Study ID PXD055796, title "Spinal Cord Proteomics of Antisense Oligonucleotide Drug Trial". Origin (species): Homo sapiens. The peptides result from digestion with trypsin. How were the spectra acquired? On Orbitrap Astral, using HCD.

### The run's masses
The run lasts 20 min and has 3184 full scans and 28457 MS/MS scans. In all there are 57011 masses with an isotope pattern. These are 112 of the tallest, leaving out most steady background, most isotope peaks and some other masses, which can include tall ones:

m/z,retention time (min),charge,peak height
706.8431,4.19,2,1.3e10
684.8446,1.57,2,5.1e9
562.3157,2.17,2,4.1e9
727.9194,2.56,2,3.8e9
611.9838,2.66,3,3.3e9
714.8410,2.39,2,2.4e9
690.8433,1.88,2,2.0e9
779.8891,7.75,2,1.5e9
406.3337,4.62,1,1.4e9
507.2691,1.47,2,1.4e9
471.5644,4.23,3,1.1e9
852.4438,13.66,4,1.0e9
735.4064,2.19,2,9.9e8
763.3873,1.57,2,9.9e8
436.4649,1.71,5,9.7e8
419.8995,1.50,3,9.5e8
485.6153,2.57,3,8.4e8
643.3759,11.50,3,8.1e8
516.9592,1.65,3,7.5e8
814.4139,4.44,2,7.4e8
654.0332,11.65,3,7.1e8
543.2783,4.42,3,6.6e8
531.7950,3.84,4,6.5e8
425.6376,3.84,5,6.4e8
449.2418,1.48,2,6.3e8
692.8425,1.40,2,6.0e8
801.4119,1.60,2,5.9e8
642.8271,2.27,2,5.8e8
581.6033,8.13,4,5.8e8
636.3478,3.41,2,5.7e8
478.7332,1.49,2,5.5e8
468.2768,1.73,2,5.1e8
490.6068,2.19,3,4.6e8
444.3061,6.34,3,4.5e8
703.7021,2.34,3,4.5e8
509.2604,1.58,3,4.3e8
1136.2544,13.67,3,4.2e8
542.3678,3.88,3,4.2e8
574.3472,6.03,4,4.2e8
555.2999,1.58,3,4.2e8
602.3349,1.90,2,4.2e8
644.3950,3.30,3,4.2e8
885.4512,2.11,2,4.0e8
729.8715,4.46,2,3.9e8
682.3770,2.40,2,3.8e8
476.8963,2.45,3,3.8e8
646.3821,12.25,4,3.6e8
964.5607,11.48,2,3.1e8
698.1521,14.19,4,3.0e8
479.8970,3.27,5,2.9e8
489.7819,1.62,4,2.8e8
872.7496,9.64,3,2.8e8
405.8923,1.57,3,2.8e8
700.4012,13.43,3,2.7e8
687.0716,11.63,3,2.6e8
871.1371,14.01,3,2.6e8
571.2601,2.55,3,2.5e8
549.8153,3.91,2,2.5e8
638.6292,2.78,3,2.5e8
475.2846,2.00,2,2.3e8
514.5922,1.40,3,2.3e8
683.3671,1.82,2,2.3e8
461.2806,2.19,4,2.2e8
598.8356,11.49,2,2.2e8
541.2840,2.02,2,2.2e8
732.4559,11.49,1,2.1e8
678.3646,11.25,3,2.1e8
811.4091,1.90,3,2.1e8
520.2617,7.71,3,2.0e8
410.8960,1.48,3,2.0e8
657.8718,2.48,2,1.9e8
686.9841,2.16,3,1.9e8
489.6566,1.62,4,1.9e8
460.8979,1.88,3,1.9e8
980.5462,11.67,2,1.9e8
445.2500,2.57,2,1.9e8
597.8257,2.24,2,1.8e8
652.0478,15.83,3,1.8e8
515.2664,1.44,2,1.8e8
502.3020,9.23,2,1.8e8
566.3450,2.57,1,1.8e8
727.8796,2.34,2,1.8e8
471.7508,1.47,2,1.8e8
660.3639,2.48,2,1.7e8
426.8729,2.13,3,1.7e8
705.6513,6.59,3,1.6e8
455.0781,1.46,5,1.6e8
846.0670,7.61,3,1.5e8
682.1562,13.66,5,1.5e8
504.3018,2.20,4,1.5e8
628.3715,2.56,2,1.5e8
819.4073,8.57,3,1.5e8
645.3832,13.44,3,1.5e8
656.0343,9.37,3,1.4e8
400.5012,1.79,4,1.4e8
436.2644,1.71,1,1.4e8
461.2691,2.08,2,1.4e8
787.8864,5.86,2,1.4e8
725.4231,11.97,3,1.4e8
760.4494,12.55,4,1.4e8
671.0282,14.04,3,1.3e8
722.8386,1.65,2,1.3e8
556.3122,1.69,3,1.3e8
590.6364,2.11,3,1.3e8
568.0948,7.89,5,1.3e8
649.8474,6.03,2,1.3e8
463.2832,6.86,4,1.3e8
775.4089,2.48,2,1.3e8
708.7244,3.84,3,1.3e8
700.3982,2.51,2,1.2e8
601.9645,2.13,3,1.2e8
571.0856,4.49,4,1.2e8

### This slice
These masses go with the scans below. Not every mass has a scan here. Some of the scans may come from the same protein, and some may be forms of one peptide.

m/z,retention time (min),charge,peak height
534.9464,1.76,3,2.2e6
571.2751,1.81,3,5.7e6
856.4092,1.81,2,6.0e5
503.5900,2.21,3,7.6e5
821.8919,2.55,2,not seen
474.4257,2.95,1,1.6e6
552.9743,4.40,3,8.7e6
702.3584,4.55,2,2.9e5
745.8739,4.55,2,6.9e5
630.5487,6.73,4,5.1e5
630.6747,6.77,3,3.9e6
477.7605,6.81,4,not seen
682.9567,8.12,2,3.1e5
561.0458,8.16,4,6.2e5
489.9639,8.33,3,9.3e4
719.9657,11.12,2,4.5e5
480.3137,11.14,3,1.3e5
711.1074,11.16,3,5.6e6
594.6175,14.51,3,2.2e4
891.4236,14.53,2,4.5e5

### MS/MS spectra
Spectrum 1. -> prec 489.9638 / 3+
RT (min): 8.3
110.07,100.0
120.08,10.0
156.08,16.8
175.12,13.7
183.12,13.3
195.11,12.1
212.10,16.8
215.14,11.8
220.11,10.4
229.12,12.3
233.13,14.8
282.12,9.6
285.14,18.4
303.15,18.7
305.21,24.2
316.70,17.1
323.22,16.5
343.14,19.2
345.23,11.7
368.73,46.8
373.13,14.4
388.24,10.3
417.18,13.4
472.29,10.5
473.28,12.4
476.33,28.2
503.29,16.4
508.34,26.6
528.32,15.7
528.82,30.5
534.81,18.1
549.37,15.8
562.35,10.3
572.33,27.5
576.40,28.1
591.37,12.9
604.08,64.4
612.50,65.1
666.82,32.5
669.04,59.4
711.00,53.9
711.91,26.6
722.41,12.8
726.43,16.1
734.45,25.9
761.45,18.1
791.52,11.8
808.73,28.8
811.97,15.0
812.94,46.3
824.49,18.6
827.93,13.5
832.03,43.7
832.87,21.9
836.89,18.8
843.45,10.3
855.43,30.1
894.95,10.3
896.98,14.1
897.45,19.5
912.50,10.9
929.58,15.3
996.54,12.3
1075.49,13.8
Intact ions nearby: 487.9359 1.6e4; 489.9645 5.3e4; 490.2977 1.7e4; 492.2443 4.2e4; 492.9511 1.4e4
Hits: no confident match

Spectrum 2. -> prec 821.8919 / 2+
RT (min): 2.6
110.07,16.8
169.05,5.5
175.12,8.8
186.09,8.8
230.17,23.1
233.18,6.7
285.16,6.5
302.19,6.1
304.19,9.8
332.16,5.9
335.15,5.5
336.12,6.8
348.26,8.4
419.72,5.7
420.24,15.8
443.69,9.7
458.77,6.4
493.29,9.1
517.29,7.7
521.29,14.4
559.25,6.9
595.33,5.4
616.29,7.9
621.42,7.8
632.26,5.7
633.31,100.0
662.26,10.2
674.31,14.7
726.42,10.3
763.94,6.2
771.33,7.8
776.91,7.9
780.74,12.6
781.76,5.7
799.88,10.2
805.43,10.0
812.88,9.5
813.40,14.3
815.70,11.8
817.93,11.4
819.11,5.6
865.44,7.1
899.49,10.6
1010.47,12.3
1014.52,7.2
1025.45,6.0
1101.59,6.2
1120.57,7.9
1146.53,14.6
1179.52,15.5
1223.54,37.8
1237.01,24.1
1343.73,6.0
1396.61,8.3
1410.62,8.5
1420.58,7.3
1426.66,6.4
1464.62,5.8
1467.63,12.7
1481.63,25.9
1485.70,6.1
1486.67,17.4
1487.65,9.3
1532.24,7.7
Hits:
1. (+304.21)-DTPGYGDAINC(+57.02)R (0.99)
Marked peaks:
110.07,16.8 "?"
169.05,5.5 "?"
175.12,8.8 "y1"
186.09,8.8 "?"
230.17,23.1 "?"
233.18,6.7 "?"
285.16,6.5 "?"
302.19,6.1 "?"
304.19,9.8 "?"
332.16,5.9 "?"
335.15,5.5 "y2"
336.12,6.8 "YGD internal"
348.26,8.4 "?"
419.72,5.7 "?"
420.24,15.8 "b1"
443.69,9.7 "?"
458.77,6.4 "?"
493.29,9.1 "a2"
517.29,7.7 "?"
521.29,14.4 "b2"
559.25,6.9 "?"
595.33,5.4 "?"
616.29,7.9 "y5-NH3"
621.42,7.8 "?"
632.26,5.7 "?"
633.31,100.0 "y5"
662.26,10.2 "?"
674.31,14.7 "?"
726.42,10.3 "?"
763.94,6.2 "?"
771.33,7.8 "?"
776.91,7.9 "?"
780.74,12.6 "?"
781.76,5.7 "?"
799.88,10.2 "?"
805.43,10.0 "?"
812.88,9.5 "parent-H2O^2"
813.40,14.3 "?"
815.70,11.8 "?"
817.93,11.4 "?"
819.11,5.6 "?"
865.44,7.1 "?"
899.49,10.6 "?"
1010.47,12.3 "b7"
1014.52,7.2 "?"
1025.45,6.0 "y9"
1101.59,6.2 "?"
1120.57,7.9 "?"
1146.53,14.6 "?"
1179.52,15.5 "?"
1223.54,37.8 "y11"
1237.01,24.1 "?"
1343.73,6.0 "?"
1396.61,8.3 "?"
1410.62,8.5 "?"
1420.58,7.3 "?"
1426.66,6.4 "?"
1464.62,5.8 "?"
1467.63,12.7 "?"
1481.63,25.9 "?"
1485.70,6.1 "?"
1486.67,17.4 "?"
1487.65,9.3 "?"
1532.24,7.7 "?"

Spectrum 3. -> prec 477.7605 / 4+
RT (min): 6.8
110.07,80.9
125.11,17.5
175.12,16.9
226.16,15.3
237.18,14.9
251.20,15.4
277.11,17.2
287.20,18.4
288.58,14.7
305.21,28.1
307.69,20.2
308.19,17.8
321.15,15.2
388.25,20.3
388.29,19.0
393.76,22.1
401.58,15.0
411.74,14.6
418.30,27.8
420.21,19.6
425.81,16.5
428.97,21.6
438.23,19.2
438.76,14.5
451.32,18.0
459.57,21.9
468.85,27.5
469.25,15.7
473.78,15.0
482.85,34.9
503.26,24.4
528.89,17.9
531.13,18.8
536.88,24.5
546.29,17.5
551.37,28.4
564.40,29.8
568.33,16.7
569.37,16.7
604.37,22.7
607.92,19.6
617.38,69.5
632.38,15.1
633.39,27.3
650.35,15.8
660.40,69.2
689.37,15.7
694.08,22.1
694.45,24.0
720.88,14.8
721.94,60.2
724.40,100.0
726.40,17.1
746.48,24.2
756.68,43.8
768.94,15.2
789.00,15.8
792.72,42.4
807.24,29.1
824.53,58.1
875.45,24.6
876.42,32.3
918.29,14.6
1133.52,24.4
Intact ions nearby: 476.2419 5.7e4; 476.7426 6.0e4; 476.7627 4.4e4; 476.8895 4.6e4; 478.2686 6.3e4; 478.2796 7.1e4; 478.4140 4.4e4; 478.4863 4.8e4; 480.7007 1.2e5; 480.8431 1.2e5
Hits:
1. (+304.21)-TVQIEASTVEIEER (0.90)
Marked peaks:
110.07,80.9 "?"
125.11,17.5 "?"
175.12,16.9 "y1"
226.16,15.3 "?"
237.18,14.9 "?"
251.20,15.4 "?"
277.11,17.2 "?"
287.20,18.4 "?"
288.58,14.7 "?"
305.21,28.1 "tag ion"
307.69,20.2 "?"
308.19,17.8 "?"
321.15,15.2 "?"
388.25,20.3 "?"
388.29,19.0 "?"
393.76,22.1 "?"
401.58,15.0 "?"
411.74,14.6 "?"
418.30,27.8 "?"
420.21,19.6 "?"
425.81,16.5 "?"
428.97,21.6 "?"
438.23,19.2 "y7^2"
438.76,14.5 "?"
451.32,18.0 "?"
459.57,21.9 "?"
468.85,27.5 "?"
469.25,15.7 "?"
473.78,15.0 "?"
482.85,34.9 "?"
503.26,24.4 "?"
528.89,17.9 "?"
531.13,18.8 "?"
536.88,24.5 "?"
546.29,17.5 "y4"
551.37,28.4 "?"
564.40,29.8 "?"
568.33,16.7 "?"
569.37,16.7 "?"
604.37,22.7 "?"
607.92,19.6 "?"
617.38,69.5 "?"
632.38,15.1 "?"
633.39,27.3 "b3"
650.35,15.8 "?"
660.40,69.2 "?"
689.37,15.7 "?"
694.08,22.1 "?"
694.45,24.0 "?"
720.88,14.8 "?"
721.94,60.2 "?"
724.40,100.0 "?"
726.40,17.1 "?"
746.48,24.2 "b4"
756.68,43.8 "?"
768.94,15.2 "?"
789.00,15.8 "?"
792.72,42.4 "?"
807.24,29.1 "?"
824.53,58.1 "?"
875.45,24.6 "y7"
876.42,32.3 "?"
918.29,14.6 "?"
1133.52,24.4 "?"

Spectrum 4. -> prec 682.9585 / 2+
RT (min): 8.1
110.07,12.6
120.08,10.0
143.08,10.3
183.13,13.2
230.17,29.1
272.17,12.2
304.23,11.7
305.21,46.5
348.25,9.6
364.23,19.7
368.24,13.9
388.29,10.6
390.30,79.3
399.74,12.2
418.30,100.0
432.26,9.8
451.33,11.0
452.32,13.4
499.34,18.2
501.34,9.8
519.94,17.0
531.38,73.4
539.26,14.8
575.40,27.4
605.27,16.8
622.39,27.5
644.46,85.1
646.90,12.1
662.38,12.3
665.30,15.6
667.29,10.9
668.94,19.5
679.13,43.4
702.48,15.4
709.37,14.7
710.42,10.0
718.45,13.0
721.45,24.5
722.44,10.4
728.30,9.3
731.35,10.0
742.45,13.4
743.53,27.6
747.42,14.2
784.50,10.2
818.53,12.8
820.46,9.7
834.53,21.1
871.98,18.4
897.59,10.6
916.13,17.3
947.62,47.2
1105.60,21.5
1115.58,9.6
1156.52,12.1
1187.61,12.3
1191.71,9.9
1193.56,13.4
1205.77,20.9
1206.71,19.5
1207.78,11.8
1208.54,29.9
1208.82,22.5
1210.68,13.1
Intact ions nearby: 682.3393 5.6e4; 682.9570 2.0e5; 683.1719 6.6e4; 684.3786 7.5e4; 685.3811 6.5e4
Hits:
1. (+304.21)-LILVGNK(+304.21) (0.60)
2. (+304.21)-IILVGNK(+304.21) (0.30)
Marked peaks (top candidate):
110.07,12.6 "?"
120.08,10.0 "?"
143.08,10.3 "?"
183.13,13.2 "?"
230.17,29.1 "?"
272.17,12.2 "?"
304.23,11.7 "?"
305.21,46.5 "tag ion"
348.25,9.6 "?"
364.23,19.7 "?"
368.24,13.9 "?"
388.29,10.6 "?"
390.30,79.3 "a1"
399.74,12.2 "?"
418.30,100.0 "b1"
432.26,9.8 "?"
451.33,11.0 "?"
452.32,13.4 "?"
499.34,18.2 "?"
501.34,9.8 "?"
519.94,17.0 "?"
531.38,73.4 "b2"
539.26,14.8 "?"
575.40,27.4 "?"
605.27,16.8 "?"
622.39,27.5 "y3"
644.46,85.1 "b3"
646.90,12.1 "?"
662.38,12.3 "?"
665.30,15.6 "?"
667.29,10.9 "?"
668.94,19.5 "?"
679.13,43.4 "?"
702.48,15.4 "?"
709.37,14.7 "?"
710.42,10.0 "?"
718.45,13.0 "?"
721.45,24.5 "y4"
722.44,10.4 "?"
728.30,9.3 "?"
731.35,10.0 "?"
742.45,13.4 "?"
743.53,27.6 "b4"
747.42,14.2 "?"
784.50,10.2 "?"
818.53,12.8 "?"
820.46,9.7 "?"
834.53,21.1 "y5"
871.98,18.4 "?"
897.59,10.6 "?"
916.13,17.3 "?"
947.62,47.2 "y6"
1105.60,21.5 "?"
1115.58,9.6 "?"
1156.52,12.1 "?"
1187.61,12.3 "?"
1191.71,9.9 "?"
1193.56,13.4 "?"
1205.77,20.9 "?"
1206.71,19.5 "?"
1207.78,11.8 "?"
1208.54,29.9 "?"
1208.82,22.5 "?"
1210.68,13.1 "?"

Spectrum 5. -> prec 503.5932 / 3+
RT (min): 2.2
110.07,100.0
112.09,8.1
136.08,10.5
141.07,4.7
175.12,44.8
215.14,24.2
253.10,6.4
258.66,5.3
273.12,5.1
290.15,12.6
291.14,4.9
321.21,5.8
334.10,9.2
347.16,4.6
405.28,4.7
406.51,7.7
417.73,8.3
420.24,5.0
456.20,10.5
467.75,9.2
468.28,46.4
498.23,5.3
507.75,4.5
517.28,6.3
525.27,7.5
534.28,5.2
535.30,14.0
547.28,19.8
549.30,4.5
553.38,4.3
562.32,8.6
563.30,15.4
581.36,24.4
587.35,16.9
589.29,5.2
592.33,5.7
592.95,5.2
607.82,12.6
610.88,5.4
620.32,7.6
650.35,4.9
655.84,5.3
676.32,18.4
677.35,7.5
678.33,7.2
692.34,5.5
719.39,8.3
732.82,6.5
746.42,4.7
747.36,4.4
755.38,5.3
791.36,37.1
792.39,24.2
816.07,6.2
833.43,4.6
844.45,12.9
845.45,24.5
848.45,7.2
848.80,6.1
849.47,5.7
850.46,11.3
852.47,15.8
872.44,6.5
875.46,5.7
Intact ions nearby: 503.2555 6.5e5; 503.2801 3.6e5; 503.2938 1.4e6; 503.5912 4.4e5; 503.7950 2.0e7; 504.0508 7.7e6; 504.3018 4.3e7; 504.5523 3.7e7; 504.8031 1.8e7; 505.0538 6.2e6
Hits:
1. (+304.21)-YLHDESGLN(+0.98)R (0.99)
Marked peaks:
110.07,100.0 "immonium H"
112.09,8.1 "immonium R-NH3"
136.08,10.5 "immonium Y"
141.07,4.7 "?"
175.12,44.8 "y1"
215.14,24.2 "?"
253.10,6.4 "?"
258.66,5.3 "?"
273.12,5.1 "y2-NH3"
290.15,12.6 "y2"
291.14,4.9 "?"
321.21,5.8 "?"
334.10,9.2 "?"
347.16,4.6 "?"
405.28,4.7 "?"
406.51,7.7 "?"
417.73,8.3 "?"
420.24,5.0 "?"
456.20,10.5 "y8-NH3^2"
467.75,9.2 "?"
468.28,46.4 "b1"
498.23,5.3 "?"
507.75,4.5 "?"
517.28,6.3 "?"
525.27,7.5 "b6^2"
534.28,5.2 "?"
535.30,14.0 "?"
547.28,19.8 "y5"
549.30,4.5 "?"
553.38,4.3 "a2"
562.32,8.6 "?"
563.30,15.4 "?"
581.36,24.4 "b2"
587.35,16.9 "?"
589.29,5.2 "?"
592.33,5.7 "?"
592.95,5.2 "?"
607.82,12.6 "?"
610.88,5.4 "?"
620.32,7.6 "?"
650.35,4.9 "?"
655.84,5.3 "?"
676.32,18.4 "y6"
677.35,7.5 "?"
678.33,7.2 "?"
692.34,5.5 "?"
719.39,8.3 "?"
732.82,6.5 "?"
746.42,4.7 "?"
747.36,4.4 "?"
755.38,5.3 "?"
791.36,37.1 "y7"
792.39,24.2 "?"
816.07,6.2 "?"
833.43,4.6 "b4"
844.45,12.9 "?"
845.45,24.5 "?"
848.45,7.2 "?"
848.80,6.1 "?"
849.47,5.7 "?"
850.46,11.3 "?"
852.47,15.8 "?"
872.44,6.5 "?"
875.46,5.7 "?"

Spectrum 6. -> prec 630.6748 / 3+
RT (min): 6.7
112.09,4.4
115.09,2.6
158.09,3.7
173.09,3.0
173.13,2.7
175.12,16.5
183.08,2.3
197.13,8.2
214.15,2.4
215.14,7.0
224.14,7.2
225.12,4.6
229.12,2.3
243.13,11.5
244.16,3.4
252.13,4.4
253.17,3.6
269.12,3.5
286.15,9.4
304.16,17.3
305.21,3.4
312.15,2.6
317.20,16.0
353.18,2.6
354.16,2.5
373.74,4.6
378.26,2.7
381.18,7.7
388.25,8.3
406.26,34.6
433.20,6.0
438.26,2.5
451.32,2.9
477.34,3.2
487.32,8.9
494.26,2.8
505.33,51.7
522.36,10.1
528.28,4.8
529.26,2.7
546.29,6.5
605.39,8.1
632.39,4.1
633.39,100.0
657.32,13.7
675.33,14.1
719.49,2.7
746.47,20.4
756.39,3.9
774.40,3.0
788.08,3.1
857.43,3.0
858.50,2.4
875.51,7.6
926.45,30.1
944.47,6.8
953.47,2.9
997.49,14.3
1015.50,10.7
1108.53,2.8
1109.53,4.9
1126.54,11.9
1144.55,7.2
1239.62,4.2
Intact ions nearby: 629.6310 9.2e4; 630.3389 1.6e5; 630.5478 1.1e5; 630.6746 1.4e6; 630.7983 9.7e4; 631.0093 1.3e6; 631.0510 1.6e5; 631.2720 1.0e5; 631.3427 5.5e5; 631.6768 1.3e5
Relative to scan 3, the neutral mass is about 18.01 Da lighter. The peaks in common include that scan's b3, b4, y1 and y4. Shifted by that mass: that scan's y7 to 857.43.
Hits:
1. (+304.21)-TVQIEAST(-18.01)VEIEER (0.75)
2. (+304.21)-TVQIEAS(-18.01)TVEIEER (0.10)
Marked peaks (top candidate):
112.09,4.4 "immonium R-NH3"
115.09,2.6 "?"
158.09,3.7 "y1-NH3"
173.09,3.0 "?"
173.13,2.7 "?"
175.12,16.5 "y1"
183.08,2.3 "?"
197.13,8.2 "?"
214.15,2.4 "?"
215.14,7.0 "IE-CO internal"
224.14,7.2 "?"
225.12,4.6 "IE-H2O internal"
229.12,2.3 "VE internal"
243.13,11.5 "IE internal"
244.16,3.4 "?"
252.13,4.4 "?"
253.17,3.6 "?"
269.12,3.5 "?"
286.15,9.4 "y2-H2O"
304.16,17.3 "y2"
305.21,3.4 "tag ion"
312.15,2.6 "T(-18.01)VE internal"
317.20,16.0 "?"
353.18,2.6 "?"
354.16,2.5 "?"
373.74,4.6 "?"
378.26,2.7 "a1"
381.18,7.7 "?"
388.25,8.3 "?"
406.26,34.6 "b1"
433.20,6.0 "y3"
438.26,2.5 "?"
451.32,2.9 "?"
477.34,3.2 "a2"
487.32,8.9 "b2-H2O"
494.26,2.8 "?"
505.33,51.7 "b2"
522.36,10.1 "?"
528.28,4.8 "y4-H2O"
529.26,2.7 "y4-NH3"
546.29,6.5 "y4"
605.39,8.1 "a3"
632.39,4.1 "?"
633.39,100.0 "b3"
657.32,13.7 "y5-H2O"
675.33,14.1 "y5"
719.49,2.7 "?"
746.47,20.4 "b4"
756.39,3.9 "y6-H2O"
774.40,3.0 "y6"
788.08,3.1 "?"
857.43,3.0 "y7"
858.50,2.4 "b5-NH3"
875.51,7.6 "b5"
926.45,30.1 "y8-H2O"
944.47,6.8 "y8"
953.47,2.9 "?"
997.49,14.3 "y9-H2O"
1015.50,10.7 "y9"
1108.53,2.8 "?"
1109.53,4.9 "?"
1126.54,11.9 "y10-H2O"
1144.55,7.2 "y10"
1239.62,4.2 "y11-H2O"

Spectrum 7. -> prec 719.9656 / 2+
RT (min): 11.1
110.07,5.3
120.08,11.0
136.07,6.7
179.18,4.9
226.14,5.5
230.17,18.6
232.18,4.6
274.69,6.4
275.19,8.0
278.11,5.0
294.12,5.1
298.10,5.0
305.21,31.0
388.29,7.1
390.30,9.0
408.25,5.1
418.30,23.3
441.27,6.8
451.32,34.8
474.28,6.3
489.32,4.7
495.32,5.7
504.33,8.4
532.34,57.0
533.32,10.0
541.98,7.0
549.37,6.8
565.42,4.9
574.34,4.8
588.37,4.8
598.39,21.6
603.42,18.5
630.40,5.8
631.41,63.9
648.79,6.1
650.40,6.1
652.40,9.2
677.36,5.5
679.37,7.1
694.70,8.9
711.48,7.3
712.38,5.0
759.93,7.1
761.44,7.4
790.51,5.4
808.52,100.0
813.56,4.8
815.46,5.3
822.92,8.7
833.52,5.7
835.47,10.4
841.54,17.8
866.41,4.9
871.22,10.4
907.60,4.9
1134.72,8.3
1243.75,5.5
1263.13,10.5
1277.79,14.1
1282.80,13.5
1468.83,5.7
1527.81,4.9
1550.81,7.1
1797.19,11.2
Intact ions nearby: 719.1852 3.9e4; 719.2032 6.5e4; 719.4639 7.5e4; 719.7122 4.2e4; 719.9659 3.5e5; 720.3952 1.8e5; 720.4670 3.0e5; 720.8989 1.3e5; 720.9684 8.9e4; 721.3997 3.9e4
Hits:
1. (+304.21)-INVPIFK(+304.21) (0.99)
Marked peaks:
110.07,5.3 "?"
120.08,11.0 "immonium F"
136.07,6.7 "?"
179.18,4.9 "?"
226.14,5.5 "?"
230.17,18.6 "?"
232.18,4.6 "?"
274.69,6.4 "?"
275.19,8.0 "?"
278.11,5.0 "?"
294.12,5.1 "?"
298.10,5.0 "?"
305.21,31.0 "tag ion"
388.29,7.1 "?"
390.30,9.0 "a1"
408.25,5.1 "?"
418.30,23.3 "b1"
441.27,6.8 "?"
451.32,34.8 "y1"
474.28,6.3 "?"
489.32,4.7 "?"
495.32,5.7 "?"
504.33,8.4 "?"
532.34,57.0 "b2"
533.32,10.0 "?"
541.98,7.0 "?"
549.37,6.8 "?"
565.42,4.9 "?"
574.34,4.8 "?"
588.37,4.8 "?"
598.39,21.6 "y2"
603.42,18.5 "a3"
630.40,5.8 "?"
631.41,63.9 "b3"
648.79,6.1 "?"
650.40,6.1 "?"
652.40,9.2 "?"
677.36,5.5 "?"
679.37,7.1 "?"
694.70,8.9 "?"
711.48,7.3 "y3"
712.38,5.0 "?"
759.93,7.1 "?"
761.44,7.4 "?"
790.51,5.4 "y4-H2O"
808.52,100.0 "y4"
813.56,4.8 "?"
815.46,5.3 "?"
822.92,8.7 "?"
833.52,5.7 "?"
835.47,10.4 "?"
841.54,17.8 "b5"
866.41,4.9 "?"
871.22,10.4 "?"
907.60,4.9 "y5"
1134.72,8.3 "?"
1243.75,5.5 "?"
1263.13,10.5 "?"
1277.79,14.1 "?"
1282.80,13.5 "?"
1468.83,5.7 "?"
1527.81,4.9 "?"
1550.81,7.1 "?"
1797.19,11.2 "?"

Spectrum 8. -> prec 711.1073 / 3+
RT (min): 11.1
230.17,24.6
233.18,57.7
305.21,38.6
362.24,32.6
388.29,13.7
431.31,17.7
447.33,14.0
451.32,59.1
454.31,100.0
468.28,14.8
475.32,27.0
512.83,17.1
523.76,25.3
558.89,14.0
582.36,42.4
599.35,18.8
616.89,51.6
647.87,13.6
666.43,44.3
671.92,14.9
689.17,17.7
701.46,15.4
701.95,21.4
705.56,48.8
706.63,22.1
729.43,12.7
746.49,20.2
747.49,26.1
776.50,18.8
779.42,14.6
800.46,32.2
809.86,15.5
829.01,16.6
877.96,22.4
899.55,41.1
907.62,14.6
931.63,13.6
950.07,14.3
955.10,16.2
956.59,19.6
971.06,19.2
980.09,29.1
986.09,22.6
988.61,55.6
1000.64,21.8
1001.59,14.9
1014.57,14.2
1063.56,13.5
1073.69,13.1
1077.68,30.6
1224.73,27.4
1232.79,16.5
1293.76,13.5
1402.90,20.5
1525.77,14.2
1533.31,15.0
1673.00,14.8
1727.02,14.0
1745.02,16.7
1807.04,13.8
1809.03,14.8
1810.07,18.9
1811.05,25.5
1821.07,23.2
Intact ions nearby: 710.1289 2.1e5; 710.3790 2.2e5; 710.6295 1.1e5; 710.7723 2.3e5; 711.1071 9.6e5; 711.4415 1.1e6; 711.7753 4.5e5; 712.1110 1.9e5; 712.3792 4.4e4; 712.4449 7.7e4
Hits:
1. (+304.21)-GLK(+304.21)PLDVAFMK(+304.21) (0.99)
Marked peaks:
230.17,24.6 "?"
233.18,57.7 "?"
305.21,38.6 "tag ion"
362.24,32.6 "b1"
388.29,13.7 "?"
431.31,17.7 "?"
447.33,14.0 "a2"
451.32,59.1 "y1"
454.31,100.0 "b3^2"
468.28,14.8 "?"
475.32,27.0 "b2"
512.83,17.1 "?"
523.76,25.3 "?"
558.89,14.0 "?"
582.36,42.4 "y2"
599.35,18.8 "?"
616.89,51.6 "b6^2"
647.87,13.6 "?"
666.43,44.3 "b7^2"
671.92,14.9 "?"
689.17,17.7 "?"
701.46,15.4 "?"
701.95,21.4 "b8^2"
705.56,48.8 "?"
706.63,22.1 "?"
729.43,12.7 "y3"
746.49,20.2 "?"
747.49,26.1 "?"
776.50,18.8 "?"
779.42,14.6 "?"
800.46,32.2 "y4"
809.86,15.5 "?"
829.01,16.6 "y9^2"
877.96,22.4 "?"
899.55,41.1 "y5"
907.62,14.6 "b3"
931.63,13.6 "?"
950.07,14.3 "?"
955.10,16.2 "?"
956.59,19.6 "?"
971.06,19.2 "?"
980.09,29.1 "?"
986.09,22.6 "?"
988.61,55.6 "?"
1000.64,21.8 "?"
1001.59,14.9 "?"
1014.57,14.2 "y6"
1063.56,13.5 "?"
1073.69,13.1 "?"
1077.68,30.6 "?"
1224.73,27.4 "?"
1232.79,16.5 "b6"
1293.76,13.5 "?"
1402.90,20.5 "b8"
1525.77,14.2 "?"
1533.31,15.0 "?"
1673.00,14.8 "?"
1727.02,14.0 "?"
1745.02,16.7 "?"
1807.04,13.8 "?"
1809.03,14.8 "?"
1810.07,18.9 "?"
1811.05,25.5 "?"
1821.07,23.2 "?"

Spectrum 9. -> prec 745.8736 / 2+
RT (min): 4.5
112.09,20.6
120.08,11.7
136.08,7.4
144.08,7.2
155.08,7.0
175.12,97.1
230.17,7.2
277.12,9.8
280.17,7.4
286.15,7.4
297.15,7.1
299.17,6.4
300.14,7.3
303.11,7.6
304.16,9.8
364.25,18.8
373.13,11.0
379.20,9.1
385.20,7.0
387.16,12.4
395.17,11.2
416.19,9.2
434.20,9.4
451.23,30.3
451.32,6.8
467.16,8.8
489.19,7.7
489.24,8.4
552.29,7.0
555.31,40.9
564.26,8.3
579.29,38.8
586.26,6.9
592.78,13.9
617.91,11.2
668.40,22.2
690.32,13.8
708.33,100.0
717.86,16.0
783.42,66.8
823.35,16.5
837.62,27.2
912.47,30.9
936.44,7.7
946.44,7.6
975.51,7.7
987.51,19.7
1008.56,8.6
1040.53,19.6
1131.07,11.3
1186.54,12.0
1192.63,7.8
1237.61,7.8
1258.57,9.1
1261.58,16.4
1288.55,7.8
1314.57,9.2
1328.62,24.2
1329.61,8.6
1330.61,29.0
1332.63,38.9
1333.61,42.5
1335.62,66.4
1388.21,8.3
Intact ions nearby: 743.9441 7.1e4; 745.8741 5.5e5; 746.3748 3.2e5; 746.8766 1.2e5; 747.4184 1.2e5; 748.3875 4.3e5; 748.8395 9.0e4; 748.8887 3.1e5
Hits:
1. (+304.21)-SYIDEQFER (0.99)
Marked peaks:
112.09,20.6 "immonium R-NH3"
120.08,11.7 "immonium F"
136.08,7.4 "immonium Y"
144.08,7.2 "?"
155.08,7.0 "?"
175.12,97.1 "y1"
230.17,7.2 "?"
277.12,9.8 "FE internal"
280.17,7.4 "?"
286.15,7.4 "y2-H2O"
297.15,7.1 "?"
299.17,6.4 "?"
300.14,7.3 "?"
303.11,7.6 "?"
304.16,9.8 "y2"
364.25,18.8 "a1"
373.13,11.0 "DEQ internal"
379.20,9.1 "?"
385.20,7.0 "?"
387.16,12.4 "?"
395.17,11.2 "?"
416.19,9.2 "?"
434.20,9.4 "y3-NH3"
451.23,30.3 "y3"
451.32,6.8 "?"
467.16,8.8 "?"
489.19,7.7 "?"
489.24,8.4 "?"
552.29,7.0 "?"
555.31,40.9 "b2"
564.26,8.3 "?"
579.29,38.8 "y4"
586.26,6.9 "?"
592.78,13.9 "?"
617.91,11.2 "?"
668.40,22.2 "b3"
690.32,13.8 "y5-H2O"
708.33,100.0 "y5"
717.86,16.0 "?"
783.42,66.8 "b4"
823.35,16.5 "y6"
837.62,27.2 "?"
912.47,30.9 "b5"
936.44,7.7 "y7"
946.44,7.6 "?"
975.51,7.7 "?"
987.51,19.7 "?"
1008.56,8.6 "?"
1040.53,19.6 "b6"
1131.07,11.3 "?"
1186.54,12.0 "?"
1192.63,7.8 "?"
1237.61,7.8 "?"
1258.57,9.1 "?"
1261.58,16.4 "?"
1288.55,7.8 "?"
1314.57,9.2 "?"
1328.62,24.2 "?"
1329.61,8.6 "?"
1330.61,29.0 "?"
1332.63,38.9 "?"
1333.61,42.5 "?"
1335.62,66.4 "?"
1388.21,8.3 "?"

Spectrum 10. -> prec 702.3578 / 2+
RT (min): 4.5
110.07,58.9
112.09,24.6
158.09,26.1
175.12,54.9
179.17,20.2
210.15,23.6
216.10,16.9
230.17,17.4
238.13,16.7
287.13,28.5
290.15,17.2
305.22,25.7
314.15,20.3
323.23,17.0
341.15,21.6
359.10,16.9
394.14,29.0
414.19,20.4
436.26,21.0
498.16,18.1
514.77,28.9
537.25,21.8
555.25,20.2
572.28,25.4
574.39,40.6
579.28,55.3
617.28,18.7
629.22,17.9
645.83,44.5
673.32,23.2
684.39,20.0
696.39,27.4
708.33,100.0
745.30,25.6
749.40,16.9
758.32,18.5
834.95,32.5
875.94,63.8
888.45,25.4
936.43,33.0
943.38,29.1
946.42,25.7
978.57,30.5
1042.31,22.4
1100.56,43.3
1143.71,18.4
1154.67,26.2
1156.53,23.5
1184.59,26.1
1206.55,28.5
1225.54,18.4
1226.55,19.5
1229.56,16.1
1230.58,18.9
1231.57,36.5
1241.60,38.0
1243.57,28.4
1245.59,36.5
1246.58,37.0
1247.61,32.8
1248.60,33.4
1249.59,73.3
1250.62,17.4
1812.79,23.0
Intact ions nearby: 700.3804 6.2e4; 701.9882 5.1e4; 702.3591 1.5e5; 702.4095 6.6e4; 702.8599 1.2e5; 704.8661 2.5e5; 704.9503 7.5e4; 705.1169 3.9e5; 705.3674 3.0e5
Relative to scan 9, the neutral mass is about 87.03 Da lighter. The two peak together, so the shorter may have broken off the longer in the ion source. Shared peaks include scan 9's y1, y4, y5 and y7. Moved by the same mass: that scan's b4 to 696.39 (b3 here).
Hits:
1. (+304.21)-YIDEQFER (0.95)
Marked peaks:
110.07,58.9 "?"
112.09,24.6 "immonium R-NH3"
158.09,26.1 "y1-NH3"
175.12,54.9 "y1"
179.17,20.2 "?"
210.15,23.6 "?"
216.10,16.9 "?"
230.17,17.4 "?"
238.13,16.7 "?"
287.13,28.5 "y2-NH3"
290.15,17.2 "y4^2"
305.22,25.7 "?"
314.15,20.3 "?"
323.23,17.0 "?"
341.15,21.6 "?"
359.10,16.9 "?"
394.14,29.0 "?"
414.19,20.4 "?"
436.26,21.0 "?"
498.16,18.1 "?"
514.77,28.9 "?"
537.25,21.8 "?"
555.25,20.2 "?"
572.28,25.4 "?"
574.39,40.6 "?"
579.28,55.3 "y4"
617.28,18.7 "?"
629.22,17.9 "?"
645.83,44.5 "?"
673.32,23.2 "?"
684.39,20.0 "?"
696.39,27.4 "b3"
708.33,100.0 "y5"
745.30,25.6 "?"
749.40,16.9 "?"
758.32,18.5 "?"
834.95,32.5 "?"
875.94,63.8 "?"
888.45,25.4 "?"
936.43,33.0 "y7"
943.38,29.1 "?"
946.42,25.7 "?"
978.57,30.5 "?"
1042.31,22.4 "?"
1100.56,43.3 "b6"
1143.71,18.4 "?"
1154.67,26.2 "?"
1156.53,23.5 "?"
1184.59,26.1 "?"
1206.55,28.5 "?"
1225.54,18.4 "?"
1226.55,19.5 "?"
1229.56,16.1 "?"
1230.58,18.9 "?"
1231.57,36.5 "?"
1241.60,38.0 "?"
1243.57,28.4 "?"
1245.59,36.5 "?"
1246.58,37.0 "?"
1247.61,32.8 "?"
1248.60,33.4 "?"
1249.59,73.3 "?"
1250.62,17.4 "?"
1812.79,23.0 "?"

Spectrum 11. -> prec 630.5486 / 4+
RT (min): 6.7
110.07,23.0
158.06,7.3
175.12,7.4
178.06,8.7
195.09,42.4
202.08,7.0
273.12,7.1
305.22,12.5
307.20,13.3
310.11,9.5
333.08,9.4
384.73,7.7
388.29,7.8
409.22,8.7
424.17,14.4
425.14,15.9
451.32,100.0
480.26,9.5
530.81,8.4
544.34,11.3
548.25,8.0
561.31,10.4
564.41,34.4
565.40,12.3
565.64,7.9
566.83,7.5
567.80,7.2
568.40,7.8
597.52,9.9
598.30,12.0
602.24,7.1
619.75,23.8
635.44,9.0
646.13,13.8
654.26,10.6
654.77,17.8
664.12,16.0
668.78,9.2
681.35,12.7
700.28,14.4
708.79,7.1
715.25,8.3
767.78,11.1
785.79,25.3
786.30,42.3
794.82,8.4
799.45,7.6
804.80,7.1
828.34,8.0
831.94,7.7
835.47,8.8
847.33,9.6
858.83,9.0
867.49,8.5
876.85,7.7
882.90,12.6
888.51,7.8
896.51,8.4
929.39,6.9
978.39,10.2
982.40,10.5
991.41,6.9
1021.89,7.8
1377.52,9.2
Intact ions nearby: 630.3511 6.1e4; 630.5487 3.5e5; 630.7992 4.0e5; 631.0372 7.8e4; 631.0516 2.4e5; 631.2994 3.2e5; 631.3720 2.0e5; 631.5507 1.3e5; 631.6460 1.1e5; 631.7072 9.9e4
Hits:
1. GHDDLGDHYLDC(+57.02)GDLSNALK(+304.21) (0.90)
Marked peaks:
110.07,23.0 "immonium H"
158.06,7.3 "?"
175.12,7.4 "?"
178.06,8.7 "?"
195.09,42.4 "b2"
202.08,7.0 "?"
273.12,7.1 "SNA internal"
305.22,12.5 "?"
307.20,13.3 "?"
310.11,9.5 "b3"
333.08,9.4 "DC(+57.02)G internal"
384.73,7.7 "?"
388.29,7.8 "?"
409.22,8.7 "?"
424.17,14.4 "b8^2"
425.14,15.9 "b4"
451.32,100.0 "y1"
480.26,9.5 "?"
530.81,8.4 "?"
544.34,11.3 "?"
548.25,8.0 "?"
561.31,10.4 "?"
564.41,34.4 "?"
565.40,12.3 "?"
565.64,7.9 "?"
566.83,7.5 "?"
567.80,7.2 "?"
568.40,7.8 "?"
597.52,9.9 "?"
598.30,12.0 "?"
602.24,7.1 "?"
619.75,23.8 "b11^2"
635.44,9.0 "y3"
646.13,13.8 "?"
654.26,10.6 "?"
654.77,17.8 "?"
664.12,16.0 "?"
668.78,9.2 "?"
681.35,12.7 "?"
700.28,14.4 "?"
708.79,7.1 "?"
715.25,8.3 "?"
767.78,11.1 "?"
785.79,25.3 "b14^2"
786.30,42.3 "b14^2+i"
794.82,8.4 "?"
799.45,7.6 "?"
804.80,7.1 "?"
828.34,8.0 "?"
831.94,7.7 "?"
835.47,8.8 "?"
847.33,9.6 "b8"
858.83,9.0 "?"
867.49,8.5 "?"
876.85,7.7 "b16-H2O^2"
882.90,12.6 "?"
888.51,7.8 "?"
896.51,8.4 "?"
929.39,6.9 "?"
978.39,10.2 "b18^2"
982.40,10.5 "?"
991.41,6.9 "?"
1021.89,7.8 "?"
1377.52,9.2 "?"

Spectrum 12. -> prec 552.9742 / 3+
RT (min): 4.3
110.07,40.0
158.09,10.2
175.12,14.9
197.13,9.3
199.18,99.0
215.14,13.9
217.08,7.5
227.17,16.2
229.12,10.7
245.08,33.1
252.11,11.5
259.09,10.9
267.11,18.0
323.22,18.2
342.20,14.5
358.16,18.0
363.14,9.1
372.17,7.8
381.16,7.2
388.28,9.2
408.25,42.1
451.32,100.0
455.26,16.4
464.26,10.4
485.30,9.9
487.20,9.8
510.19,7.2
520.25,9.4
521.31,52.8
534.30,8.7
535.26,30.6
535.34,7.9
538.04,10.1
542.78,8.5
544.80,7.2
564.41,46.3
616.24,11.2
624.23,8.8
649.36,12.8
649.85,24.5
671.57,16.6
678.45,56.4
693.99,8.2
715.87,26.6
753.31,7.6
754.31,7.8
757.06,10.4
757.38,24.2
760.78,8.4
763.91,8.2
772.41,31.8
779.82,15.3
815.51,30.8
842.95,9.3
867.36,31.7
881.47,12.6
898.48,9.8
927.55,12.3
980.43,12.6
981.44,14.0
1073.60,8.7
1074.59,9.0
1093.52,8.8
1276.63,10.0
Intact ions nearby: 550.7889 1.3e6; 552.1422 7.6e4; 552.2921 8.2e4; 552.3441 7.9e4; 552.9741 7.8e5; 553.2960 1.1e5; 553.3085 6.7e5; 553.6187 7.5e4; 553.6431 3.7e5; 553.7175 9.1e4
Hits:
1. ILDEIEEHNIK(+304.21) (0.99)
Marked peaks:
110.07,40.0 "immonium H"
158.09,10.2 "?"
175.12,14.9 "?"
197.13,9.3 "?"
199.18,99.0 "a2"
215.14,13.9 "?"
217.08,7.5 "DE-CO internal"
227.17,16.2 "b2"
229.12,10.7 "LD internal"
245.08,33.1 "DE internal"
252.11,11.5 "HN internal"
259.09,10.9 "EE internal"
267.11,18.0 "EH internal"
323.22,18.2 "?"
342.20,14.5 "b3"
358.16,18.0 "LDE internal"
363.14,9.1 "?"
372.17,7.8 "EIE internal"
381.16,7.2 "?"
388.28,9.2 "?"
408.25,42.1 "y4^2"
451.32,100.0 "y1"
455.26,16.4 "?"
464.26,10.4 "y5-NH3^2"
485.30,9.9 "?"
487.20,9.8 "?"
510.19,7.2 "EEHN internal"
520.25,9.4 "?"
521.31,52.8 "?"
534.30,8.7 "?"
535.26,30.6 "?"
535.34,7.9 "?"
538.04,10.1 "?"
542.78,8.5 "?"
544.80,7.2 "?"
564.41,46.3 "y2"
616.24,11.2 "?"
624.23,8.8 "?"
649.36,12.8 "y8-H2O^2"
649.85,24.5 "y8-NH3^2"
671.57,16.6 "?"
678.45,56.4 "y3"
693.99,8.2 "?"
715.87,26.6 "y9^2"
753.31,7.6 "?"
754.31,7.8 "?"
757.06,10.4 "?"
757.38,24.2 "?"
760.78,8.4 "?"
763.91,8.2 "y10-NH3^2"
772.41,31.8 "y10^2"
779.82,15.3 "?"
815.51,30.8 "y4"
842.95,9.3 "?"
867.36,31.7 "?"
881.47,12.6 "?"
898.48,9.8 "?"
927.55,12.3 "?"
980.43,12.6 "?"
981.44,14.0 "?"
1073.60,8.7 "y6"
1074.59,9.0 "?"
1093.52,8.8 "b9"
1276.63,10.0 "?"

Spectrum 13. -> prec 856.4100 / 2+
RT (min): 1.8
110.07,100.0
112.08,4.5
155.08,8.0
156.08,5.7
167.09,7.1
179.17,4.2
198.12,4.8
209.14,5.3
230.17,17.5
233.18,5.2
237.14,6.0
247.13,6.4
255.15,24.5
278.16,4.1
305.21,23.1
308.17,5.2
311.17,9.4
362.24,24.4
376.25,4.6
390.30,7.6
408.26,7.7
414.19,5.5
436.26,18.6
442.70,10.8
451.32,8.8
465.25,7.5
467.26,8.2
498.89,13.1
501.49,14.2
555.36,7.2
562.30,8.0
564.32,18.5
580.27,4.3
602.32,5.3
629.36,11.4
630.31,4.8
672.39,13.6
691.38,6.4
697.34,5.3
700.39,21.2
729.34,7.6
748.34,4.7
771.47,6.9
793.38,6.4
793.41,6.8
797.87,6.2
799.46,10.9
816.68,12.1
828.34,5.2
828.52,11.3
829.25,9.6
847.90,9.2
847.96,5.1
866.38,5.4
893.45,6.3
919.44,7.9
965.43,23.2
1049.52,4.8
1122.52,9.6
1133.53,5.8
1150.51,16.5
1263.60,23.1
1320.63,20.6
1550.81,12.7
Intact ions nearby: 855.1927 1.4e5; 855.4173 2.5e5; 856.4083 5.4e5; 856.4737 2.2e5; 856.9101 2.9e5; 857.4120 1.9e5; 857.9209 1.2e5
Hits:
1. (+304.21)-MQGGDGDGGALGHHV (0.99)
Marked peaks:
110.07,100.0 "immonium H"
112.08,4.5 "?"
155.08,8.0 "?"
156.08,5.7 "?"
167.09,7.1 "?"
179.17,4.2 "?"
198.12,4.8 "?"
209.14,5.3 "?"
230.17,17.5 "?"
233.18,5.2 "?"
237.14,6.0 "y2-H2O"
247.13,6.4 "?"
255.15,24.5 "y2"
278.16,4.1 "?"
305.21,23.1 "tag ion"
308.17,5.2 "LGH internal"
311.17,9.4 "?"
362.24,24.4 "?"
376.25,4.6 "?"
390.30,7.6 "?"
408.26,7.7 "a1"
414.19,5.5 "?"
436.26,18.6 "b1"
442.70,10.8 "?"
451.32,8.8 "?"
465.25,7.5 "?"
467.26,8.2 "?"
498.89,13.1 "?"
501.49,14.2 "?"
555.36,7.2 "?"
562.30,8.0 "y5"
564.32,18.5 "b2"
580.27,4.3 "?"
602.32,5.3 "?"
629.36,11.4 "?"
630.31,4.8 "?"
672.39,13.6 "?"
691.38,6.4 "?"
697.34,5.3 "?"
700.39,21.2 "?"
729.34,7.6 "b13^2"
748.34,4.7 "?"
771.47,6.9 "?"
793.38,6.4 "b5"
793.41,6.8 "?"
797.87,6.2 "b14^2"
799.46,10.9 "?"
816.68,12.1 "?"
828.34,5.2 "?"
828.52,11.3 "?"
829.25,9.6 "?"
847.90,9.2 "parent-NH3^2"
847.96,5.1 "?"
866.38,5.4 "?"
893.45,6.3 "?"
919.44,7.9 "y10"
965.43,23.2 "b7"
1049.52,4.8 "?"
1122.52,9.6 "a10"
1133.53,5.8 "?"
1150.51,16.5 "b10"
1263.60,23.1 "b11"
1320.63,20.6 "b12"
1550.81,12.7 "?"

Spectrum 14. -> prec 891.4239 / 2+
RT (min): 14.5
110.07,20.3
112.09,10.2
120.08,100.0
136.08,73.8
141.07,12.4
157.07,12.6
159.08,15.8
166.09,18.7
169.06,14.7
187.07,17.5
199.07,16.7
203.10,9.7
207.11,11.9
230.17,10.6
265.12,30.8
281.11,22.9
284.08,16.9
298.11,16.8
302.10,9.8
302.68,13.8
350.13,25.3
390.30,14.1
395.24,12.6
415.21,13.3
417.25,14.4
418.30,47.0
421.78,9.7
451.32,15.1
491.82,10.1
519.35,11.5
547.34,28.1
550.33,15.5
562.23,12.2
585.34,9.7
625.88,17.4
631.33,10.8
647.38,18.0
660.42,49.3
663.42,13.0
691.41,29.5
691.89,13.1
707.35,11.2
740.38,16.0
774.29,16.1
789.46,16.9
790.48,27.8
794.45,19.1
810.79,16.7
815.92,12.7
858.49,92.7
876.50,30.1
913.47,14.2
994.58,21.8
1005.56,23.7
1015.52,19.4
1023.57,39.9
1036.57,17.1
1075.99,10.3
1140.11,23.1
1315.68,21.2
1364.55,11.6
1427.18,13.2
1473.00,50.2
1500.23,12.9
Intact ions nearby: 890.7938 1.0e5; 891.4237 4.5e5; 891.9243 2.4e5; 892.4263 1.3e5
Hits:
1. (+304.21)-IEIESFYEGEDF (0.99)
Marked peaks:
110.07,20.3 "?"
112.09,10.2 "?"
120.08,100.0 "immonium F"
136.08,73.8 "immonium Y"
141.07,12.4 "?"
157.07,12.6 "?"
159.08,15.8 "EG-CO internal"
166.09,18.7 "y1"
169.06,14.7 "EG-H2O internal"
187.07,17.5 "EG internal"
199.07,16.7 "?"
203.10,9.7 "?"
207.11,11.9 "?"
230.17,10.6 "?"
265.12,30.8 "?"
281.11,22.9 "y2"
284.08,16.9 "?"
298.11,16.8 "?"
302.10,9.8 "GED internal"
302.68,13.8 "?"
350.13,25.3 "YEG internal"
390.30,14.1 "a1"
395.24,12.6 "?"
415.21,13.3 "?"
417.25,14.4 "?"
418.30,47.0 "b1"
421.78,9.7 "?"
451.32,15.1 "?"
491.82,10.1 "?"
519.35,11.5 "a2"
547.34,28.1 "b2"
550.33,15.5 "?"
562.23,12.2 "?"
585.34,9.7 "?"
625.88,17.4 "?"
631.33,10.8 "?"
647.38,18.0 "?"
660.42,49.3 "b3"
663.42,13.0 "?"
691.41,29.5 "?"
691.89,13.1 "?"
707.35,11.2 "?"
740.38,16.0 "?"
774.29,16.1 "?"
789.46,16.9 "b4"
790.48,27.8 "?"
794.45,19.1 "?"
810.79,16.7 "?"
815.92,12.7 "?"
858.49,92.7 "b5-H2O"
876.50,30.1 "b5"
913.47,14.2 "?"
994.58,21.8 "?"
1005.56,23.7 "b6-H2O"
1015.52,19.4 "?"
1023.57,39.9 "b6"
1036.57,17.1 "?"
1075.99,10.3 "?"
1140.11,23.1 "?"
1315.68,21.2 "b8"
1364.55,11.6 "y11"
1427.18,13.2 "?"
1473.00,50.2 "?"
1500.23,12.9 "?"

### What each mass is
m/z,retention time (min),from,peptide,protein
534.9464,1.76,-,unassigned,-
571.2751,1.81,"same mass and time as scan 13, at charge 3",(+304.21)-MQGGDGDGGALGHHV,SEPTIN2
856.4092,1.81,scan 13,(+304.21)-MQGGDGDGGALGHHV,SEPTIN2
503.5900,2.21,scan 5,(+304.21)-YLHDESGLN(+0.98)R,SEPTIN2
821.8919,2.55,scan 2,(+304.21)-DTPGYGDAINC(+57.02)R,SEPTIN2
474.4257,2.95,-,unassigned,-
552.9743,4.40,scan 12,ILDEIEEHNIK(+304.21),SEPTIN2
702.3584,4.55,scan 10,(+304.21)-YIDEQFER,SEPTIN2
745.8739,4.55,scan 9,(+304.21)-SYIDEQFER,SEPTIN2
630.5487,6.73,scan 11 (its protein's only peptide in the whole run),GHDDLGDHYLDC(+57.02)GDLSNALK(+304.21),GPS1 (rests on one peptide)
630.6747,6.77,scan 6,(+304.21)-TVQIEAST(-18.01)VEIEER (site uncertain),SEPTIN2
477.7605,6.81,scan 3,(+304.21)-TVQIEASTVEIEER,SEPTIN2
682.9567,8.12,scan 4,(+304.21)-LILVGNK(+304.21) (I or L uncertain),RHOA (or a close relative)
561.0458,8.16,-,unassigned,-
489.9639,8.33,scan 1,unassigned,-
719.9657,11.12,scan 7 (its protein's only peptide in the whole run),(+304.21)-INVPIFK(+304.21),GCLC (rests on one peptide)
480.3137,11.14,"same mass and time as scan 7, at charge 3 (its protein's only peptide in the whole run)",(+304.21)-INVPIFK(+304.21),GCLC (rests on one peptide)
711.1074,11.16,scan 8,(+304.21)-GLK(+304.21)PLDVAFMK(+304.21),SEPTIN2
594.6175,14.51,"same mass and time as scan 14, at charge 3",(+304.21)-IEIESFYEGEDF,HSPA5
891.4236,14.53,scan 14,(+304.21)-IEIESFYEGEDF,HSPA5

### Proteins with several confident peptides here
- Scans 2, 3, 5, 6, 8, 9, 10, 12 and 13: 8 peptides of Septin-2 (SEPTIN2, Q15019). These scans cover residues 78-91, 101-112, 120-138, 159-169, 199-209 and 347-361 of its 361 residues.